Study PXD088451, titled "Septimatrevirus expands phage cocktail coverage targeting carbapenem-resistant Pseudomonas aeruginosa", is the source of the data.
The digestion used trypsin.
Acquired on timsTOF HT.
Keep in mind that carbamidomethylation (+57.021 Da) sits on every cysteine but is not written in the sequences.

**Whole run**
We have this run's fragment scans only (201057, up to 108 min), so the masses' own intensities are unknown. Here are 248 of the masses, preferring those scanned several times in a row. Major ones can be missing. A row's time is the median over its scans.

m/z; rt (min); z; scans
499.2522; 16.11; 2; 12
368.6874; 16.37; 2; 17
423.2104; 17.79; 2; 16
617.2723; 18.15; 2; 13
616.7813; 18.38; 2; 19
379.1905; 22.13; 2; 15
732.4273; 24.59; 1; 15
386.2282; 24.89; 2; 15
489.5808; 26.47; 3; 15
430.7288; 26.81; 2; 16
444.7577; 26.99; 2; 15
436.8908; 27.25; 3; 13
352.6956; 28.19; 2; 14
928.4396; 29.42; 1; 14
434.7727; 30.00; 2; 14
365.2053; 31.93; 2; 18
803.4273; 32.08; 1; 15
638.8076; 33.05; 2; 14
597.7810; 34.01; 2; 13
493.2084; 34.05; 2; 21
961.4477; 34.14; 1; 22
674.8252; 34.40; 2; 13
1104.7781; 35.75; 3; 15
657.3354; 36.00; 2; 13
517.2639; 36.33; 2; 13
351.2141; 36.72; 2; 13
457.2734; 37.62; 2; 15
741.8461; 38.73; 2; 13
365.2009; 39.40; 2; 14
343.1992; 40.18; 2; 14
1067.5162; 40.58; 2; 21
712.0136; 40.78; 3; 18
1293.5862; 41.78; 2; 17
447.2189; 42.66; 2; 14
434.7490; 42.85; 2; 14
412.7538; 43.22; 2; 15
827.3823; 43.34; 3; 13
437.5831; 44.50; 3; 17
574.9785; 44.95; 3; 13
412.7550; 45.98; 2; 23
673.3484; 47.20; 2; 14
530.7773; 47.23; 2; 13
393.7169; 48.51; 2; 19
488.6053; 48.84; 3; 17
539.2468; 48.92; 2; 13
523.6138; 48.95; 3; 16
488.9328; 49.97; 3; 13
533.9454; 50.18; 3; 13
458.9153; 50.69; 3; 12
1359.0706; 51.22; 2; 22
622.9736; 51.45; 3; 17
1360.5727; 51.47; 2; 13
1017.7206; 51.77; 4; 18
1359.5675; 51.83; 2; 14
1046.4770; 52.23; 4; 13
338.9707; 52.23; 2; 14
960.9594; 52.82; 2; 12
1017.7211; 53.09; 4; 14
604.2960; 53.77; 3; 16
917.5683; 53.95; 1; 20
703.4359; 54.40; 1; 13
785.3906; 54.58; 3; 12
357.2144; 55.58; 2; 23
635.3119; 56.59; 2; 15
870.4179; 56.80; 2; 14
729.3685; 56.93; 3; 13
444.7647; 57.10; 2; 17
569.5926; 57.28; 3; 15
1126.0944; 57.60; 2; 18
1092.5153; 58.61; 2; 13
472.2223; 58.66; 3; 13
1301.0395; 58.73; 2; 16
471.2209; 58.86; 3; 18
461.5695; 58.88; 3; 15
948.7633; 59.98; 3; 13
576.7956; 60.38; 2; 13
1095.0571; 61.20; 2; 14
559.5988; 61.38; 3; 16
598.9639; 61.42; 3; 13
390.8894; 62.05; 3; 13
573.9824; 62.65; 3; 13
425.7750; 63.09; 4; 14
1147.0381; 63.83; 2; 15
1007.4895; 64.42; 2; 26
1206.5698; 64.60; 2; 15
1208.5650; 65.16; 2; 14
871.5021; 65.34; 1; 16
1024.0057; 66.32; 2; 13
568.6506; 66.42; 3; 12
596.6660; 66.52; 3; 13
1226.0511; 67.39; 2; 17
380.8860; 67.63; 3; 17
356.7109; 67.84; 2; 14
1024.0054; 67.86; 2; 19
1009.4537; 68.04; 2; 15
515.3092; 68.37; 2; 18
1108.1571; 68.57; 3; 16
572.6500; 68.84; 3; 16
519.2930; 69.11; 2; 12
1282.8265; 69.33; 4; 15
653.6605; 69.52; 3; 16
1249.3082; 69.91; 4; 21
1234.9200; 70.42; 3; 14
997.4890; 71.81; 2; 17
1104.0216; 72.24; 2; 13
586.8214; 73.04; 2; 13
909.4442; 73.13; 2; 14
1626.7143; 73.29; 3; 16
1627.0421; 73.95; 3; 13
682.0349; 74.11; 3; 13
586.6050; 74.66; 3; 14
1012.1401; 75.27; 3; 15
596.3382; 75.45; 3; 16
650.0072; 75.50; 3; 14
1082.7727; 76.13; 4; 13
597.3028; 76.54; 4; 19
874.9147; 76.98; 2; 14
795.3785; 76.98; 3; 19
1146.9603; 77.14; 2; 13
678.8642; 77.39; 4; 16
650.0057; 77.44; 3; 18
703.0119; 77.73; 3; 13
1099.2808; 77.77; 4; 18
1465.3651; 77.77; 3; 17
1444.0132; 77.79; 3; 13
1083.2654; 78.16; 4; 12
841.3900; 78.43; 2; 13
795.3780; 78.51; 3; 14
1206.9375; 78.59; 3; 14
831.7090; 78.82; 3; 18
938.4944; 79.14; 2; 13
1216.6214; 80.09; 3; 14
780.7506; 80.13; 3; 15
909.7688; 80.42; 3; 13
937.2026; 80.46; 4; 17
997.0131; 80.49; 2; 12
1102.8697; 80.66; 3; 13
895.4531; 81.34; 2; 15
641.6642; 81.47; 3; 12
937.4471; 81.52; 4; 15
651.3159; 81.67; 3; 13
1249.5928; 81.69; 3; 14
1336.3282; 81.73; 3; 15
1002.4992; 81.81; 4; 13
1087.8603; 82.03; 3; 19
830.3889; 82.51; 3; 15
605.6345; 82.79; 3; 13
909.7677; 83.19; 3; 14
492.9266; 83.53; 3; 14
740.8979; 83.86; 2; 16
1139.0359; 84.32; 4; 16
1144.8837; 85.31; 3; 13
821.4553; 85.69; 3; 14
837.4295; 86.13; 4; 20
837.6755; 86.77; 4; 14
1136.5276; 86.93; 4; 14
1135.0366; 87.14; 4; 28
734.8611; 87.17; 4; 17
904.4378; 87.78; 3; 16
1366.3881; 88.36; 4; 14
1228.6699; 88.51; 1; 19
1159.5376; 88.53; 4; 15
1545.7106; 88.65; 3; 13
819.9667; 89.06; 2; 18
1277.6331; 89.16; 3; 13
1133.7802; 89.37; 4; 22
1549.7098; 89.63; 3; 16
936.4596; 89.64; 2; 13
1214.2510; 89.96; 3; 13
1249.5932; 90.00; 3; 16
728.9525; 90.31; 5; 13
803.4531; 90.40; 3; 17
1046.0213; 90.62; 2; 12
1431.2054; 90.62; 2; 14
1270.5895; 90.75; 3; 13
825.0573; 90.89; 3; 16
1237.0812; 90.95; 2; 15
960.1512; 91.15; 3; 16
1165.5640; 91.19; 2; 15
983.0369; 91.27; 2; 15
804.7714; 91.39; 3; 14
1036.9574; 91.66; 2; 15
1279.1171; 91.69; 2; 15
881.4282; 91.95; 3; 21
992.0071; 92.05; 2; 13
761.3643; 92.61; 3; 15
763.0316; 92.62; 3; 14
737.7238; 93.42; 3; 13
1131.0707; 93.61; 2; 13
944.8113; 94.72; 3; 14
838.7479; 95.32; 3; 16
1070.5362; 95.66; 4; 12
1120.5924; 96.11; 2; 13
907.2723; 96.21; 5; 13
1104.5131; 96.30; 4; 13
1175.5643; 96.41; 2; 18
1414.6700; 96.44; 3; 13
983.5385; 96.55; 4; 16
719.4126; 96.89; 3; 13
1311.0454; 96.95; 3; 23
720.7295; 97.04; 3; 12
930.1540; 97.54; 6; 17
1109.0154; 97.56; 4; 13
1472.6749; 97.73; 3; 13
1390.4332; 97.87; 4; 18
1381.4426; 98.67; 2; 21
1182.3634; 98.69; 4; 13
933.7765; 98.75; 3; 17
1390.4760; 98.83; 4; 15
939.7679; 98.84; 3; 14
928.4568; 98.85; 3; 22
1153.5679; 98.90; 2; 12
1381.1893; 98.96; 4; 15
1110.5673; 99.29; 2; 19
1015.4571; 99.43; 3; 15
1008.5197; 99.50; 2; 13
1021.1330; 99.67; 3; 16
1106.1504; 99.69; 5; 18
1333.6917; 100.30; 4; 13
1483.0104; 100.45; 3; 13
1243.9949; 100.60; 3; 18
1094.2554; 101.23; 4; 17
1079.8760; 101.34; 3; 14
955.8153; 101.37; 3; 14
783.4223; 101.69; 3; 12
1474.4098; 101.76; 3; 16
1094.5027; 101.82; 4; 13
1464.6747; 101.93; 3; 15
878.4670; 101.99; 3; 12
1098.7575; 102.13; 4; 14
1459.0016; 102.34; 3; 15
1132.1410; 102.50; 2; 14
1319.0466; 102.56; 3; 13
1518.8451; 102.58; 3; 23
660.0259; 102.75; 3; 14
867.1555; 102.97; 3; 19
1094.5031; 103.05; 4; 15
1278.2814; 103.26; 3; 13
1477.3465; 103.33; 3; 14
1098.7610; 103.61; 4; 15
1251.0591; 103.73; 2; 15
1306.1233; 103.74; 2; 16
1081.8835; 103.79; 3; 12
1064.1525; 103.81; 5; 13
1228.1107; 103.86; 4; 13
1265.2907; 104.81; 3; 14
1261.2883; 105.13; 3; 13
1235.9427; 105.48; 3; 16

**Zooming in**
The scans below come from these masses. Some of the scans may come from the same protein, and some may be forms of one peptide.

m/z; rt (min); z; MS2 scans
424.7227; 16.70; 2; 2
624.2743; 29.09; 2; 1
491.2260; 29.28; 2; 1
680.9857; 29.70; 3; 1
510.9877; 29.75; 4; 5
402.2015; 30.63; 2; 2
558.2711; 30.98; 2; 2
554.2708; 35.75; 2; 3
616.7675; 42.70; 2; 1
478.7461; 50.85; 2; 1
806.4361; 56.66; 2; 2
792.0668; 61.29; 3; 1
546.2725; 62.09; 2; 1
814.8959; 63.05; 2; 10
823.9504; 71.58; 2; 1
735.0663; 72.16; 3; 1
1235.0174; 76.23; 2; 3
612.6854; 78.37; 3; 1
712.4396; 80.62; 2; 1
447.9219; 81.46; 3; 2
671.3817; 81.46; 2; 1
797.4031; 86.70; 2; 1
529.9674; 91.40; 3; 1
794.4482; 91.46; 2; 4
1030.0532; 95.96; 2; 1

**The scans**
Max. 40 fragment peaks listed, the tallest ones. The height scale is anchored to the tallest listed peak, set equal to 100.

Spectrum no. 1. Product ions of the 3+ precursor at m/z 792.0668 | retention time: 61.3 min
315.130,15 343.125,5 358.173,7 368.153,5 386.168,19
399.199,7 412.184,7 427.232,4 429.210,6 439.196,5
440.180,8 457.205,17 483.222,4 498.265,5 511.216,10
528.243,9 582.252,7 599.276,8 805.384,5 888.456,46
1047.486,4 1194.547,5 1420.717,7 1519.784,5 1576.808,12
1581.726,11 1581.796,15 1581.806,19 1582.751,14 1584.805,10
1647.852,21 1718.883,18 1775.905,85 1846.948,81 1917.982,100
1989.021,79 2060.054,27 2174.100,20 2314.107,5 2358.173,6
Labelled peaks:
m/z 315.13: b3
m/z 358.17: a4
m/z 368.15: b4-H2O
m/z 386.17: b4
m/z 429.21: a5
m/z 439.20: b5-H2O
m/z 440.18: b5-NH3
m/z 457.21: b5
m/z 511.22: b6-NH3
m/z 528.24: b6
m/z 582.25: b7-NH3
m/z 599.28: b7
m/z 805.38: y7
m/z 888.46: y17++
m/z 1047.49: y9
m/z 1194.55: y10
m/z 1420.72: y12
m/z 1519.78: y13
m/z 1576.81: y14
m/z 1647.85: y15
m/z 1718.88: y16
m/z 1775.91: y17
m/z 1846.95: y18
m/z 1917.98: y19
m/z 1989.02: y20
m/z 2060.05: y21
m/z 2174.10: y22
Best hit: AENAAAAGAAGVIIFNQGNTDDRK [0.99]

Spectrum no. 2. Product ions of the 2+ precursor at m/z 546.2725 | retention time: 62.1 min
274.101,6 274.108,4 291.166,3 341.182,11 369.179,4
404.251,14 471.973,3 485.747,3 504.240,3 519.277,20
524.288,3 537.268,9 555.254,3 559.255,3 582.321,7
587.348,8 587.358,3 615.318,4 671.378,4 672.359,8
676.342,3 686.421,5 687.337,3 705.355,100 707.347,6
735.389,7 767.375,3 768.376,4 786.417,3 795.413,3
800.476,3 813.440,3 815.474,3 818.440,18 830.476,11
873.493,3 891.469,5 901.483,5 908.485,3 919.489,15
Labelled peaks:
m/z 274.10: b3
m/z 291.17: y3
m/z 369.18: b4-H2O
m/z 404.25: y4
m/z 519.28: y5
m/z 537.27: precursor-H2O++
m/z 555.25: b5-H2O
m/z 705.36: y6
m/z 818.44: y7
m/z 901.48: y8-H2O
m/z 919.49: y8
Best hit: GDTLWDISGK [0.99]

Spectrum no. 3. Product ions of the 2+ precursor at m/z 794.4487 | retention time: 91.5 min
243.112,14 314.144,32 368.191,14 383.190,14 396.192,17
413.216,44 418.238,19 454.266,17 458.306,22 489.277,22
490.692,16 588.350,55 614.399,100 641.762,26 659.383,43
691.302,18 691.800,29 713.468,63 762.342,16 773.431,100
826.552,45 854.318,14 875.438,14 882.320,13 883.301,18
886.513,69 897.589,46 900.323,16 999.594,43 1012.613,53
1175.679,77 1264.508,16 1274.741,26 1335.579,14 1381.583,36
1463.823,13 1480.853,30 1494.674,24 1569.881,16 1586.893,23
Labelled peaks:
m/z 243.11: b3
m/z 314.14: b4
m/z 396.19: b5-NH3
m/z 413.22: b5
m/z 458.31: y4
m/z 588.35: y11++
m/z 614.40: y6
m/z 691.30: b7
m/z 713.47: y7
m/z 762.34: b8
m/z 826.55: y8
m/z 875.44: b9
m/z 897.59: y9
m/z 1012.61: y10
m/z 1175.68: y11
m/z 1274.74: y12
Best hit: GNAAVYDALVGVGLLR [0.99]

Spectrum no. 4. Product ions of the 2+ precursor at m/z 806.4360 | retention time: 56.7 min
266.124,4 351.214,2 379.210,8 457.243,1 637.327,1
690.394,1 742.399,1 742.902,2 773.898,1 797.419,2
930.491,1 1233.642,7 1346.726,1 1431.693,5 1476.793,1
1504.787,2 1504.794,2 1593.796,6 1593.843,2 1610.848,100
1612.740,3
Labelled peaks:
m/z 266.12: b3
m/z 351.21: a4
m/z 379.21: b4
m/z 637.33: y5
m/z 690.39: b7
m/z 742.40: y13++
m/z 742.90: y13++ 13C
m/z 797.42: precursor-H2O++
m/z 1233.64: y11
m/z 1346.73: y12
Best hit: AGHLPTLDAVAQYQK [0.90]

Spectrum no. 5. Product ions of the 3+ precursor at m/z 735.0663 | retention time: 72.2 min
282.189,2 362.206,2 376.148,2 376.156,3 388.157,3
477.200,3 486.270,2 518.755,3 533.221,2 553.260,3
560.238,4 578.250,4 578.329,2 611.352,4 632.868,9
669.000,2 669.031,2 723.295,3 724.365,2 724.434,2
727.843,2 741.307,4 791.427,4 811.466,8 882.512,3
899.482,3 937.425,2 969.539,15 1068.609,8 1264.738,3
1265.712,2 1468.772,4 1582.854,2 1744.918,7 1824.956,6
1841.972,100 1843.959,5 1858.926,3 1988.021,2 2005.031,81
Labelled peaks:
m/z 362.21: b3
m/z 376.15: int(PYD)
m/z 477.20: int(PYDT)
m/z 578.25: int(PYDTT)
m/z 611.35: y5
m/z 632.87: y12++
m/z 724.43: y6
m/z 791.43: y15++
m/z 811.47: y7
m/z 882.51: y8
m/z 969.54: y9
m/z 1068.61: y10
m/z 1264.74: y12
m/z 1744.92: y16
m/z 1824.96: y17-NH3
m/z 1841.97: y17
m/z 1858.93: b17
m/z 1988.02: y18-NH3
m/z 2005.03: y18
Best hit: VVYPYDTTPVVSASIHEVVK [0.99]

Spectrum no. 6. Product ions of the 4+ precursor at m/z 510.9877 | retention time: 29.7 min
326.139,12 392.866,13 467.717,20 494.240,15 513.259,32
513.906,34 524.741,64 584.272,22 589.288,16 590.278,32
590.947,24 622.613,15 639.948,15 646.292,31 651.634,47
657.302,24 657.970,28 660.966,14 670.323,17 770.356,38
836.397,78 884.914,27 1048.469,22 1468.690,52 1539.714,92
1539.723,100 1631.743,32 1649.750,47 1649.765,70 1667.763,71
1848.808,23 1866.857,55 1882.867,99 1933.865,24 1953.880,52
Labelled peaks:
m/z 392.87: y9+++
m/z 513.26: y4
m/z 513.91: y12+++
m/z 524.74: y8++
m/z 590.28: y14+++
m/z 657.30: y16+++
m/z 670.32: y10++
m/z 770.36: y12++
m/z 836.40: y6
m/z 884.91: y14++
m/z 1048.47: y8
m/z 1468.69: y11
m/z 1539.71: y12
m/z 1649.75: y13-H2O
m/z 1667.76: y13
m/z 1848.81: b16-H2O
m/z 1882.87: y15
Best hit: ASNTQAEYKPDWHHSNR [0.99]

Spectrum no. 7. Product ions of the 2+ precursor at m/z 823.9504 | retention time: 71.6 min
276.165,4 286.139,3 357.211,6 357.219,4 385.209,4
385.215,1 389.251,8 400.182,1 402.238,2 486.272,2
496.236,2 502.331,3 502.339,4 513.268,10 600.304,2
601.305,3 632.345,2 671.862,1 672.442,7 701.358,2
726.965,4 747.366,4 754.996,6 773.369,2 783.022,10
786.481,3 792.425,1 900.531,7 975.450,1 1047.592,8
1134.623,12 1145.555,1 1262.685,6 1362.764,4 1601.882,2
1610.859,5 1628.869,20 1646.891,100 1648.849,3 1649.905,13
Labelled peaks:
m/z 276.17: y2
m/z 286.14: b3
m/z 357.21: a4
m/z 385.21: b4
m/z 389.25: y3
m/z 400.18: int(GDVQ)
m/z 496.24: b5-NH3
m/z 502.33: y4
m/z 513.27: b5
m/z 600.30: b6
m/z 672.44: y6
m/z 747.37: b7
m/z 786.48: y7
m/z 900.53: y8
m/z 975.45: b9
m/z 1047.59: y9
m/z 1134.62: y10
m/z 1145.56: b11
m/z 1262.69: y11
m/z 1646.89: precursor
Best hit: LGDVQSFNNGLILTR [0.99]

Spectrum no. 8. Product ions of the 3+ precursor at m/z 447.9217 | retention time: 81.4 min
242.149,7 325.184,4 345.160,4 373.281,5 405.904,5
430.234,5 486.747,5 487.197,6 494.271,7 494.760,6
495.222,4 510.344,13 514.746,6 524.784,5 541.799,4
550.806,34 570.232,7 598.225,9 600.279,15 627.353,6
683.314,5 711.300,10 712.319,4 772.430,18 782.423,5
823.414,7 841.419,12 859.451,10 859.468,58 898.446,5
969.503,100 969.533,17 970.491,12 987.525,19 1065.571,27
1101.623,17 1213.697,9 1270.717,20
Labelled peaks:
m/z 242.15: b3
m/z 373.28: y3
m/z 430.23: y7++
m/z 487.20: int(SFDH)
m/z 494.27: y8++
m/z 510.34: y4
m/z 541.80: y9-H2O++
m/z 550.81: y9++
m/z 627.35: y11-NH3++
m/z 772.43: y6
m/z 859.47: y7
m/z 969.50: y8-H2O
m/z 970.49: y8-NH3
m/z 987.53: y8
m/z 1213.70: y10
m/z 1270.72: y11
Best hit: AGLLQSFDHLLK [0.99]

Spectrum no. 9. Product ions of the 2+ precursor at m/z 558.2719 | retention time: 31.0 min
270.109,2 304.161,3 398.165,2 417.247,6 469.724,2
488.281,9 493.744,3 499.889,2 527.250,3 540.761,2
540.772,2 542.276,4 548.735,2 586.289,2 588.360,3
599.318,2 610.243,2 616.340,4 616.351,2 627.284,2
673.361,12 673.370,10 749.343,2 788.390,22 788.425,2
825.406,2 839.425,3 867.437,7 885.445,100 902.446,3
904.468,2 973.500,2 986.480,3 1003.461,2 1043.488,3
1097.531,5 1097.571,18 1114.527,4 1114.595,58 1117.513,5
Labelled peaks:
m/z 270.11: int(PDG)
m/z 304.16: y2
m/z 398.17: int(PDGQ)
m/z 417.25: y3
m/z 488.28: y4
m/z 493.74: y9++
m/z 599.32: y5-NH3
m/z 610.24: b6-H2O
m/z 616.34: y5
m/z 673.36: y6
m/z 788.39: y7
m/z 867.44: y8-H2O
m/z 885.45: y8
m/z 986.48: y9
Best hit: ETPDGQALER [0.99]

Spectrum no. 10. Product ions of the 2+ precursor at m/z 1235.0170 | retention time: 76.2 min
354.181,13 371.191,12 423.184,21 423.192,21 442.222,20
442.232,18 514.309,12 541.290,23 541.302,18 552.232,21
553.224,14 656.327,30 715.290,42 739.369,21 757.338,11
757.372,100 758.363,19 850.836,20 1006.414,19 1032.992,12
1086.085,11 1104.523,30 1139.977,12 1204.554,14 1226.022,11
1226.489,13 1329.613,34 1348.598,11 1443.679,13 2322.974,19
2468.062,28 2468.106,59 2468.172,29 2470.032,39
Labelled peaks:
m/z 371.19: b3
m/z 423.18: y3
m/z 442.23: b4
m/z 541.30: b5
m/z 552.23: y4
m/z 656.33: b6
m/z 715.29: y5
m/z 739.37: b7-H2O
m/z 757.37: b7
m/z 1006.41: y8
m/z 1104.52: b10
m/z 1226.02: precursor-H2O++
m/z 1226.49: precursor-NH3++
m/z 1348.60: b12
m/z 2322.97: b20
Best hit: EIQAVDTPSYDEDSGFYEFEQ [0.99]

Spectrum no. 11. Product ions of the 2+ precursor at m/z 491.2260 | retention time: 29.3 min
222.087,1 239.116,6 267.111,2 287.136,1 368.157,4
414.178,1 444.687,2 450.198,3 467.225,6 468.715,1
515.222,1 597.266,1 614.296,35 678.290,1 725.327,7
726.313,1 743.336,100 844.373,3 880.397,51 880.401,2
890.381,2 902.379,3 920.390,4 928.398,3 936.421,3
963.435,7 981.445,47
Labelled peaks:
m/z 239.12: b2
m/z 267.11: int(HE)
m/z 287.14: y2-NH3
m/z 368.16: b3
m/z 414.18: int(HEF)
m/z 450.20: y3-NH3
m/z 467.23: y3
m/z 515.22: b4
m/z 597.27: y4-NH3
m/z 614.30: y4
m/z 678.29: b5
m/z 725.33: y5-H2O
m/z 726.31: y5-NH3
m/z 743.34: y5
m/z 880.40: y6
m/z 981.45: precursor
Best hit: THEFYER [0.99]

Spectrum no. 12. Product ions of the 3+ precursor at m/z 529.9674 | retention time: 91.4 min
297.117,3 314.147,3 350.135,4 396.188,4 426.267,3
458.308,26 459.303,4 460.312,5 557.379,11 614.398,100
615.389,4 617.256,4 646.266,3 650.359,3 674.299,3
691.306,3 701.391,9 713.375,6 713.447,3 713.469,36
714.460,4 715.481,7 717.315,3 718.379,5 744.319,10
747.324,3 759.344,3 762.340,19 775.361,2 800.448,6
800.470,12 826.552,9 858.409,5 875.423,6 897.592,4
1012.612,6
The same neutral mass as scan 3, in a different charge state and at about the same time. The peaks in common include that scan's b8, b9, y4, y6, y7, y8, y9 and y10.
Labelled peaks:
m/z 297.12: b4-NH3
m/z 314.15: b4
m/z 350.14: int(YDA)
m/z 396.19: b5-NH3
m/z 458.31: y4
m/z 557.38: y5
m/z 614.40: y6
m/z 691.31: b7
m/z 713.47: y7
m/z 762.34: b8
m/z 826.55: y8
m/z 858.41: b9-NH3
m/z 875.42: b9
m/z 897.59: y9
m/z 1012.61: y10
Best hit: GNAAVYDALVGVGLLR [0.99]

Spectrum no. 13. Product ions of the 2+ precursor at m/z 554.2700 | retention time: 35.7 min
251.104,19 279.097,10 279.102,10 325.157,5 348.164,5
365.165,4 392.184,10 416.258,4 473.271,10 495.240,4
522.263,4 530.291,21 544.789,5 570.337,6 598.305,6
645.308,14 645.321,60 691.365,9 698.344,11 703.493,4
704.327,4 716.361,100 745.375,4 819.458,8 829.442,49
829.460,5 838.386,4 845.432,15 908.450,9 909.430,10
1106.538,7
Labelled peaks:
m/z 251.10: a2
m/z 279.10: b2
m/z 392.18: b3
m/z 473.27: y4
m/z 530.29: y5
m/z 645.32: y6
m/z 698.34: y7-H2O
m/z 716.36: y7
m/z 829.44: y8
Best hit: DYLAN(deam)GPTQK [0.99]

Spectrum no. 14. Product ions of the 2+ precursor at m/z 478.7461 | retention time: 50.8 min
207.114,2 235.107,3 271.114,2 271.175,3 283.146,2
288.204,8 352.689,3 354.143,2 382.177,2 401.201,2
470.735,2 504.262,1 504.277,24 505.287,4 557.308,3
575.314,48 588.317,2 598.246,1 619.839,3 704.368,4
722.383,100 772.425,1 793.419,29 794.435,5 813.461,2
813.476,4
Labelled peaks:
m/z 207.11: a2
m/z 235.11: b2
m/z 271.18: y2-NH3
m/z 288.20: y2
m/z 352.69: y6-H2O++
m/z 382.18: b3
m/z 401.20: int(ASEI)
m/z 504.28: y4
m/z 557.31: y5-H2O
m/z 575.31: y5
m/z 704.37: y6-H2O
m/z 722.38: y6
m/z 793.42: y7
Best hit: YAFASEIR [0.99]

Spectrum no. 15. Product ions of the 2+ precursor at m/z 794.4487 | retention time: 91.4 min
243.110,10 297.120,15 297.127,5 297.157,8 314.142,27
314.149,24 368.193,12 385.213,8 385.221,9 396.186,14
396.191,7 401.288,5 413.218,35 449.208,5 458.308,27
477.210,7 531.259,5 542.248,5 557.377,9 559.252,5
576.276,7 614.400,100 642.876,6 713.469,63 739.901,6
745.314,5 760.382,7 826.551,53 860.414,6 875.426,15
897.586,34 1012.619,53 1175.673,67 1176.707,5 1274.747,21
The same precursor as scan 3 and at about the same time. Recurring here: scan 3's y4, y6, y7, y8, y9, y10, y11 and y12.
Labelled peaks:
m/z 243.11: b3
m/z 297.12: b4-NH3
m/z 314.15: b4
m/z 385.22: a5
m/z 396.19: b5-NH3
m/z 401.29: y3
m/z 413.22: b5
m/z 458.31: y4
m/z 557.38: y5
m/z 559.25: b6-NH3
m/z 576.28: b6
m/z 614.40: y6
m/z 713.47: y7
m/z 745.31: b8-NH3
m/z 826.55: y8
m/z 875.43: b9
m/z 897.59: y9
m/z 1012.62: y10
m/z 1175.67: y11
m/z 1274.75: y12
Best hit: GNAAVYDALVGVGLLR [0.98]

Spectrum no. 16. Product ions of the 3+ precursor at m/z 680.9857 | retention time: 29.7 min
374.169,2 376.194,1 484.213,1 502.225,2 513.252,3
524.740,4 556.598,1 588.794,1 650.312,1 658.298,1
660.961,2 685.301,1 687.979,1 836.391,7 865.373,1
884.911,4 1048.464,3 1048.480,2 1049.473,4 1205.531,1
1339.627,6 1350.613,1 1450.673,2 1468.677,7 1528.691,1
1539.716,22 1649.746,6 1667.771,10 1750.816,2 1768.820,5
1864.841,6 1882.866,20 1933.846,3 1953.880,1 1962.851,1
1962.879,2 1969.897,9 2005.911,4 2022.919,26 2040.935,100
Same neutral mass as scan 6, at another charge and at about the same time. Recurring here: scan 6's y6, y8, y8++, y11, y12, y13, y14++ and y15.
Labelled peaks:
m/z 374.17: b4
m/z 376.19: y3
m/z 484.21: b5-H2O
m/z 502.23: b5
m/z 513.25: y4
m/z 524.74: y8++
m/z 588.79: y9++
m/z 650.31: y5
m/z 836.39: y6
m/z 865.37: b8
m/z 884.91: y14++
m/z 1048.46: y8
m/z 1049.47: y8 13C
m/z 1205.53: b11
m/z 1339.63: y10
m/z 1450.67: y11-H2O
m/z 1468.68: y11
m/z 1528.69: b13
m/z 1539.72: y12
m/z 1649.75: y13-H2O
m/z 1667.77: y13
m/z 1750.82: y14-H2O
m/z 1768.82: y14
m/z 1864.84: y15-H2O
m/z 1882.87: y15
m/z 1969.90: y16
m/z 2040.94: precursor
Best hit: ASNTQAEYKPDWHHSNR [0.99]

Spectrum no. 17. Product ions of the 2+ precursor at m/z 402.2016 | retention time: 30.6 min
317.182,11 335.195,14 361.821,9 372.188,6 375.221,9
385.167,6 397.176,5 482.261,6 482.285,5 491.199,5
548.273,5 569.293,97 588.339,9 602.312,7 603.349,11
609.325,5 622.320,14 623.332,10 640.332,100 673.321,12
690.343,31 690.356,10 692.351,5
Labelled peaks:
m/z 317.18: y3-H2O
m/z 335.20: y3
m/z 482.26: y4
m/z 569.29: y5
m/z 622.32: y6-H2O
m/z 640.33: y6
Best hit: YASFSTK [0.99]

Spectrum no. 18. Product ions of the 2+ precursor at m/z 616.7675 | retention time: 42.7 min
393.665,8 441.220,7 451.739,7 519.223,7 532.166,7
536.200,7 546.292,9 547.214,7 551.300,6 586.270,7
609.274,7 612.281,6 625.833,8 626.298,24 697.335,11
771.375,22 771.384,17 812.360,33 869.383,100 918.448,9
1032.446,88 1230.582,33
Labelled peaks:
m/z 441.22: y3
m/z 536.20: b5
m/z 609.27: y5-NH3
m/z 626.30: y5
m/z 697.34: y6
m/z 812.36: y7
m/z 869.38: y8
m/z 1032.45: y9
Best hit: AEYGN(deam)ANAYMK [0.99]

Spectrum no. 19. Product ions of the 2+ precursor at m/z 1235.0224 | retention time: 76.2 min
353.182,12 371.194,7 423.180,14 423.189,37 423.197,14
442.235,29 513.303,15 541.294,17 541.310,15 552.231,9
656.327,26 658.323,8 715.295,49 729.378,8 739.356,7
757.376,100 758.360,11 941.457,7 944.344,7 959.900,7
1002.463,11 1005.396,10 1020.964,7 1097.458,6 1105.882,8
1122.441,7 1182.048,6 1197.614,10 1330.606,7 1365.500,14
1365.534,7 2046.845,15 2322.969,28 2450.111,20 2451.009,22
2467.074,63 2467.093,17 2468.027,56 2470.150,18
The same precursor as scan 10 and at about the same time. Recurring here: scan 10's b4, b5, b6, b7, b20, y3, y4 and y5.
Labelled peaks:
m/z 353.18: b3-H2O
m/z 371.19: b3
m/z 423.19: y3
m/z 442.24: b4
m/z 513.30: a5
m/z 541.29: b5
m/z 552.23: y4
m/z 656.33: b6
m/z 715.30: y5
m/z 729.38: a7
m/z 739.36: b7-H2O
m/z 757.38: b7
m/z 941.46: b9
m/z 1365.50: y11
m/z 2046.85: b18
m/z 2322.97: b20
Best hit: EIQAVDTPSYDEDSGFYEFEQ [0.99]

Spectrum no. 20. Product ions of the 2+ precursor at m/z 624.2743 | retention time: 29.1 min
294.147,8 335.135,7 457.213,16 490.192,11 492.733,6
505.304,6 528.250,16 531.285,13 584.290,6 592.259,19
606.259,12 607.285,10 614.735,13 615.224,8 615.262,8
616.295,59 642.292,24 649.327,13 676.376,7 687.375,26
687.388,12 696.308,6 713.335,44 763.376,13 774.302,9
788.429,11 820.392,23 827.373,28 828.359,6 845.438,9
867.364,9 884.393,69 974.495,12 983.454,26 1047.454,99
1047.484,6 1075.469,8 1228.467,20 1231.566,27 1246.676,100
Relative to scan 18, the neutral mass is about 15.01 Da heavier. Moved by the same mass: that scan's y7 to 827.37, y8 to 884.39, y9 to 1047.45.
Labelled peaks:
m/z 294.15: y2
m/z 335.14: int(YGN)
m/z 457.21: y3
m/z 528.25: y4
m/z 606.26: b6
m/z 615.26: precursor-H2O++
m/z 642.29: y5
m/z 649.33: y6-CH4SO
m/z 696.31: y6-NH3
m/z 713.34: y6
m/z 763.38: y7-CH4SO
m/z 774.30: b8-NH3
m/z 820.39: y8-CH4SO
m/z 827.37: y7
m/z 867.36: y8-NH3
m/z 884.39: y8
m/z 983.45: y9-CH4SO
m/z 1047.45: y9
Best hit: AEYGNANAYM(ox)K [0.99]

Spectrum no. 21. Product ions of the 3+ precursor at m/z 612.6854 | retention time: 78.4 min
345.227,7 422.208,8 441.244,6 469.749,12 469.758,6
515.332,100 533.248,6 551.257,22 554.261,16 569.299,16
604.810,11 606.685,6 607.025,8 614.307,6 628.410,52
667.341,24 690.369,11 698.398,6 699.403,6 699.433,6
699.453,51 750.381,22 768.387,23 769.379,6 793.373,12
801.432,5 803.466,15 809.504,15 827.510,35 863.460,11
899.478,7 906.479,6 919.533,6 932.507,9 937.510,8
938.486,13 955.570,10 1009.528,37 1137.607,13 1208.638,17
Labelled peaks:
m/z 345.23: y3
m/z 441.24: b8++
m/z 469.75: b9++
m/z 515.33: y5
m/z 554.26: b5
m/z 569.30: b11++
m/z 604.81: b12++
m/z 606.69: precursor-H2O+++
m/z 607.03: precursor-H2O+++ 13C
m/z 628.41: y6
m/z 667.34: b6
m/z 699.40: y14++
m/z 699.45: y7
m/z 750.38: b7-H2O
m/z 768.39: b7
m/z 827.51: y8
m/z 863.46: b8-H2O
m/z 938.49: b9
m/z 955.57: y10
m/z 1009.53: b10
m/z 1137.61: b11
m/z 1208.64: b12
Best hit: TSHLDITLGAQAIGIVAR [0.99]

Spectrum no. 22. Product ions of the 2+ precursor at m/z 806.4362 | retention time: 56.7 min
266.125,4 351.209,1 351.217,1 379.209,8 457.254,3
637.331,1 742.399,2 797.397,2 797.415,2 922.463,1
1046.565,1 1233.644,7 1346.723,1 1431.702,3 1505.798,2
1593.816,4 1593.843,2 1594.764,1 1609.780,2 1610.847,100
Same precursor as scan 4 and at about the same time. Recurring here: scan 4's b3, b4, y5, y11, y12 and y13++.
Labelled peaks:
m/z 266.13: b3
m/z 351.22: a4
m/z 379.21: b4
m/z 637.33: y5
m/z 742.40: y13++
m/z 922.46: y8
m/z 1046.57: b11
m/z 1233.64: y11
m/z 1346.72: y12
Best hit: AGHLPTLDAVAQYQK [0.90]

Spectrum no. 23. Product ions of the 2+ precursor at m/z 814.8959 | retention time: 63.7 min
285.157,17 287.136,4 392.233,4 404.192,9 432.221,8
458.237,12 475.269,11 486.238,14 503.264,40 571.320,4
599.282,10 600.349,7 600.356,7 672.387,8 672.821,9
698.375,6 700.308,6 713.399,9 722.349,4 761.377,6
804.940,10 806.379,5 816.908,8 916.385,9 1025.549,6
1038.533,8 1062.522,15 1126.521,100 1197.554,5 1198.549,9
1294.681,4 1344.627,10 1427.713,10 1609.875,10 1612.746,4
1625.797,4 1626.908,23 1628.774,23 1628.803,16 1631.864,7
Labelled peaks:
m/z 285.16: b3
m/z 432.22: b4
m/z 475.27: a5
m/z 486.24: b5-NH3
m/z 503.26: b5
m/z 599.28: y10++
m/z 672.82: y11++
m/z 700.31: y5
m/z 713.40: b7
m/z 722.35: y12++
m/z 806.38: precursor-NH3++
m/z 916.39: y7
m/z 1062.52: y9-CH4SO
m/z 1126.52: y9
m/z 1197.55: y10
m/z 1344.63: y11
m/z 1628.77: precursor
Best hit: GQVFAPLTDNYTM(ox)R [0.90]

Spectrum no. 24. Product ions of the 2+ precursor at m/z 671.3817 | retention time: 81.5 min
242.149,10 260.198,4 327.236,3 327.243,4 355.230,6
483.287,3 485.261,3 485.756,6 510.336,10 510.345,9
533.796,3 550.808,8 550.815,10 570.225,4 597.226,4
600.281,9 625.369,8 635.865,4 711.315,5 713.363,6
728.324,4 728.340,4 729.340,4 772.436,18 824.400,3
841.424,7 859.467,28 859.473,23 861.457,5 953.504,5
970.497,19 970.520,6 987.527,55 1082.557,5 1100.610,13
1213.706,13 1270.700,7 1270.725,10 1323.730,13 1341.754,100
The same neutral mass as scan 8, at another charge and at about the same time. The peaks in common include scan 8's b3, y4, y6, y7, y8, y9++, y10 and y11.
Labelled peaks:
m/z 242.15: b3
m/z 260.20: y2
m/z 327.24: a4
m/z 355.23: b4
m/z 483.29: b5
m/z 485.26: y8-H2O++
m/z 485.76: y8-NH3++
m/z 510.34: y4
m/z 550.81: y9++
m/z 625.37: y5
m/z 635.87: y11++
m/z 772.44: y6
m/z 859.47: y7
m/z 970.50: y8-NH3
m/z 987.53: y8
m/z 1082.56: b10
m/z 1100.61: y9
m/z 1213.71: y10
m/z 1270.73: y11
m/z 1341.75: precursor
Best hit: AGLLQSFDHLLK [0.99]

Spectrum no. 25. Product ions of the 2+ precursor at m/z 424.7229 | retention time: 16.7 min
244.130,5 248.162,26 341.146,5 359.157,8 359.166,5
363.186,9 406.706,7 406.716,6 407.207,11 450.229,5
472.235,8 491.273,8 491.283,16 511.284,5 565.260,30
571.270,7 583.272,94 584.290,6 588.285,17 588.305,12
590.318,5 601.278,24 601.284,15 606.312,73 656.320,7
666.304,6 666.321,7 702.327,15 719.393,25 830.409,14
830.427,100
Labelled peaks:
m/z 244.13: int(DK)
m/z 248.16: y2
m/z 359.16: int(DKD)
m/z 363.19: y3
m/z 491.28: y4
m/z 583.27: b5-H2O
m/z 588.31: y5-H2O
m/z 601.28: b5
m/z 606.31: y5
m/z 702.33: b6
m/z 719.39: y6
Best hit: ELDKDTK [0.98]

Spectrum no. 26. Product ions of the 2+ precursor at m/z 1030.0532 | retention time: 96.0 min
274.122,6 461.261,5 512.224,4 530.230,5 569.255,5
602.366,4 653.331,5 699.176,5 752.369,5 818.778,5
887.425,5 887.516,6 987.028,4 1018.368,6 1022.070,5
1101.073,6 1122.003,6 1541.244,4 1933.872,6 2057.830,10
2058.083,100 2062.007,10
Labelled peaks:
m/z 274.12: b2
m/z 512.22: b5-H2O
m/z 530.23: b5
m/z 602.37: y5
m/z 887.43: b8
Best hit: SWQGAPIFITVEGANILSR [0.60] or anything else [0.40]

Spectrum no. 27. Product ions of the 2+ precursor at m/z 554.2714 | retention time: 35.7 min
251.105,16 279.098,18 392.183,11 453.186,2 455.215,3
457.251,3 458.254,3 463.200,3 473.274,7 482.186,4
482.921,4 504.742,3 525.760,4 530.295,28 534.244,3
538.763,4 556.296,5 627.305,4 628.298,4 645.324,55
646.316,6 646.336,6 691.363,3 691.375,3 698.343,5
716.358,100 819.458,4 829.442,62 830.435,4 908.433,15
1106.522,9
The same precursor as scan 13 and at about the same time. The peaks in common include that scan's b2, b3, y4, y5, y6, y7 and y8.
Labelled peaks:
m/z 251.11: a2
m/z 279.10: b2
m/z 392.18: b3
m/z 473.27: y4
m/z 530.30: y5
m/z 627.31: y6-H2O
m/z 628.30: y6-NH3
m/z 645.32: y6
m/z 698.34: y7-H2O
m/z 716.36: y7
m/z 829.44: y8
Best hit: DYLAN(deam)GPTQK [0.99]

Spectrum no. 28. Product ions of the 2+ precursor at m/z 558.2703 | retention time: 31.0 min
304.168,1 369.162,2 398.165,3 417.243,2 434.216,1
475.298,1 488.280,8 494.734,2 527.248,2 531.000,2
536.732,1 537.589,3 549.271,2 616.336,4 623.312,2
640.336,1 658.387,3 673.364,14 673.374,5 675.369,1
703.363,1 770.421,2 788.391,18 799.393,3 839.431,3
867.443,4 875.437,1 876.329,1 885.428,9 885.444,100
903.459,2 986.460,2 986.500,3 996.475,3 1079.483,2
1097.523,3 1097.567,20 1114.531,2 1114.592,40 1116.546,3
Same precursor as scan 9 and at about the same time. Shared peaks include scan 9's y3, y4, y5, y6, y7, y8 and y9.
Labelled peaks:
m/z 398.17: int(PDGQ)
m/z 417.24: y3
m/z 434.22: y8-H2O++
m/z 488.28: y4
m/z 549.27: precursor-H2O++
m/z 616.34: y5
m/z 673.36: y6
m/z 788.39: y7
m/z 867.44: y8-H2O
m/z 885.44: y8
m/z 986.50: y9
Best hit: ETPDGQALER [0.99]

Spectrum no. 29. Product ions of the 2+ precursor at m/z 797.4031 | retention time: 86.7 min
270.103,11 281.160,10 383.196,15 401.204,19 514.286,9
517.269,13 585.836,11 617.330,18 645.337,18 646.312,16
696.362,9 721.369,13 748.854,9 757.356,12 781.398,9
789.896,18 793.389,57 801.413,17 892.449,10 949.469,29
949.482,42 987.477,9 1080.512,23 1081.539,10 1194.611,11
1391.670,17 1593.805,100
Labelled peaks:
m/z 383.20: b4-H2O
m/z 401.20: b4
m/z 514.29: b5
m/z 517.27: y4
m/z 617.33: a6
m/z 645.34: b6
m/z 646.31: y5
m/z 793.39: y6
m/z 801.41: b8
m/z 892.45: y7
m/z 949.47: y8
m/z 1080.51: y9
m/z 1391.67: y12-H2O
Best hit: LASEIMGVFEDINR [0.99]

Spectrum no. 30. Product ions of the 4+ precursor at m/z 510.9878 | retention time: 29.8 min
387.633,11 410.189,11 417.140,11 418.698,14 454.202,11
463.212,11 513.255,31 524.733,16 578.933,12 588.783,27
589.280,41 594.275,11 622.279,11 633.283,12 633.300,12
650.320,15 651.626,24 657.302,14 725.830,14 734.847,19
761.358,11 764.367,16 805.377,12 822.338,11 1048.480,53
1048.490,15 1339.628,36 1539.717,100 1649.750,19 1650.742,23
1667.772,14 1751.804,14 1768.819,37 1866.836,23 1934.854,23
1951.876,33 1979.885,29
The same precursor as scan 6 and at about the same time. The peaks in common include scan 6's y4, y8, y8++, y12, y13 and y16+++.
Labelled peaks:
m/z 410.19: y6-NH3++
m/z 418.70: y6++
m/z 513.26: y4
m/z 524.73: y8++
m/z 588.78: y9++
m/z 594.28: b11-H2O++
m/z 633.28: y5-NH3
m/z 650.32: y5
m/z 657.30: y16+++
m/z 725.83: y11-H2O++
m/z 734.85: y11++
m/z 761.36: y12-H2O++
m/z 1048.48: y8
m/z 1339.63: y10
m/z 1539.72: y12
m/z 1649.75: y13-H2O
m/z 1650.74: y13-NH3
m/z 1667.77: y13
m/z 1751.80: y14-NH3
m/z 1768.82: y14
m/z 1866.84: b16
m/z 1951.88: y16-H2O
Best hit: ASNTQAEYKPDWHHSNR [0.99]

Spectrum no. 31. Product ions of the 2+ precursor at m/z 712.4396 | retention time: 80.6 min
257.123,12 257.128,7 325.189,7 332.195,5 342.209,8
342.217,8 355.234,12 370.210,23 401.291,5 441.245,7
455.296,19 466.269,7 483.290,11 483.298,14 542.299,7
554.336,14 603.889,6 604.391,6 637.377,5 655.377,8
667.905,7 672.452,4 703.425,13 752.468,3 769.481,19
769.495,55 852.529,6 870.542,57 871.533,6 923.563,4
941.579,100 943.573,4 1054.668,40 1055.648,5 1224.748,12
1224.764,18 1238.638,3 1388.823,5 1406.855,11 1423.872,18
Labelled peaks:
m/z 257.12: b3
m/z 342.22: a4
m/z 355.23: int(GLIA)
m/z 370.21: b4
m/z 401.29: y3
m/z 455.30: a5
m/z 466.27: b5-NH3
m/z 483.29: b5
m/z 554.34: b6
m/z 603.89: y12-H2O++
m/z 604.39: y12-H2O++ 13C
m/z 637.38: b7-H2O
m/z 655.38: b7
m/z 667.91: y13-H2O++
m/z 672.45: y6
m/z 703.43: precursor-H2O++
m/z 752.47: y7-NH3
m/z 769.50: y7
m/z 852.53: y8-H2O
m/z 870.54: y8
m/z 923.56: y9-H2O
m/z 941.58: y9
m/z 1054.67: y10
m/z 1224.76: y12
m/z 1423.87: precursor
Best hit: AQGLIATPGTLLLR [0.99]

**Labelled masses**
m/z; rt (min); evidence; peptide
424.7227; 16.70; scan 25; ELDKDTK
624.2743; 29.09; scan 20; AEYGNANAYM(ox)K
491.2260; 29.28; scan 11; THEFYER
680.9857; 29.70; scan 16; ASNTQAEYKPDWHHSNR
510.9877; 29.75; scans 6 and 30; ASNTQAEYKPDWHHSNR
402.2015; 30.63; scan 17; YASFSTK
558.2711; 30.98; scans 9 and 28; ETPDGQALER
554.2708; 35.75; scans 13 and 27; DYLAN(deam)GPTQK
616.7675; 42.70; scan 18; AEYGN(deam)ANAYMK
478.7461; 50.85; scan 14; YAFASEIR
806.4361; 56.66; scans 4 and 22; AGHLPTLDAVAQYQK
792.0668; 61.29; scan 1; AENAAAAGAAGVIIFNQGNTDDRK
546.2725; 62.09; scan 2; GDTLWDISGK
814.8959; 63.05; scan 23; GQVFAPLTDNYTM(ox)R
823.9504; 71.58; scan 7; LGDVQSFNNGLILTR
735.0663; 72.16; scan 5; VVYPYDTTPVVSASIHEVVK
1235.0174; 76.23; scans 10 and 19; EIQAVDTPSYDEDSGFYEFEQ
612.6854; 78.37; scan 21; TSHLDITLGAQAIGIVAR
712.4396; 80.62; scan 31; AQGLIATPGTLLLR
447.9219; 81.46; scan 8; AGLLQSFDHLLK
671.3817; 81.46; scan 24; AGLLQSFDHLLK
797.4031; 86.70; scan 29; LASEIMGVFEDINR
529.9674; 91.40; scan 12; GNAAVYDALVGVGLLR
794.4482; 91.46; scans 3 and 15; GNAAVYDALVGVGLLR
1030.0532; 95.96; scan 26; SWQGAPIFITVEGANILSR (uncertain)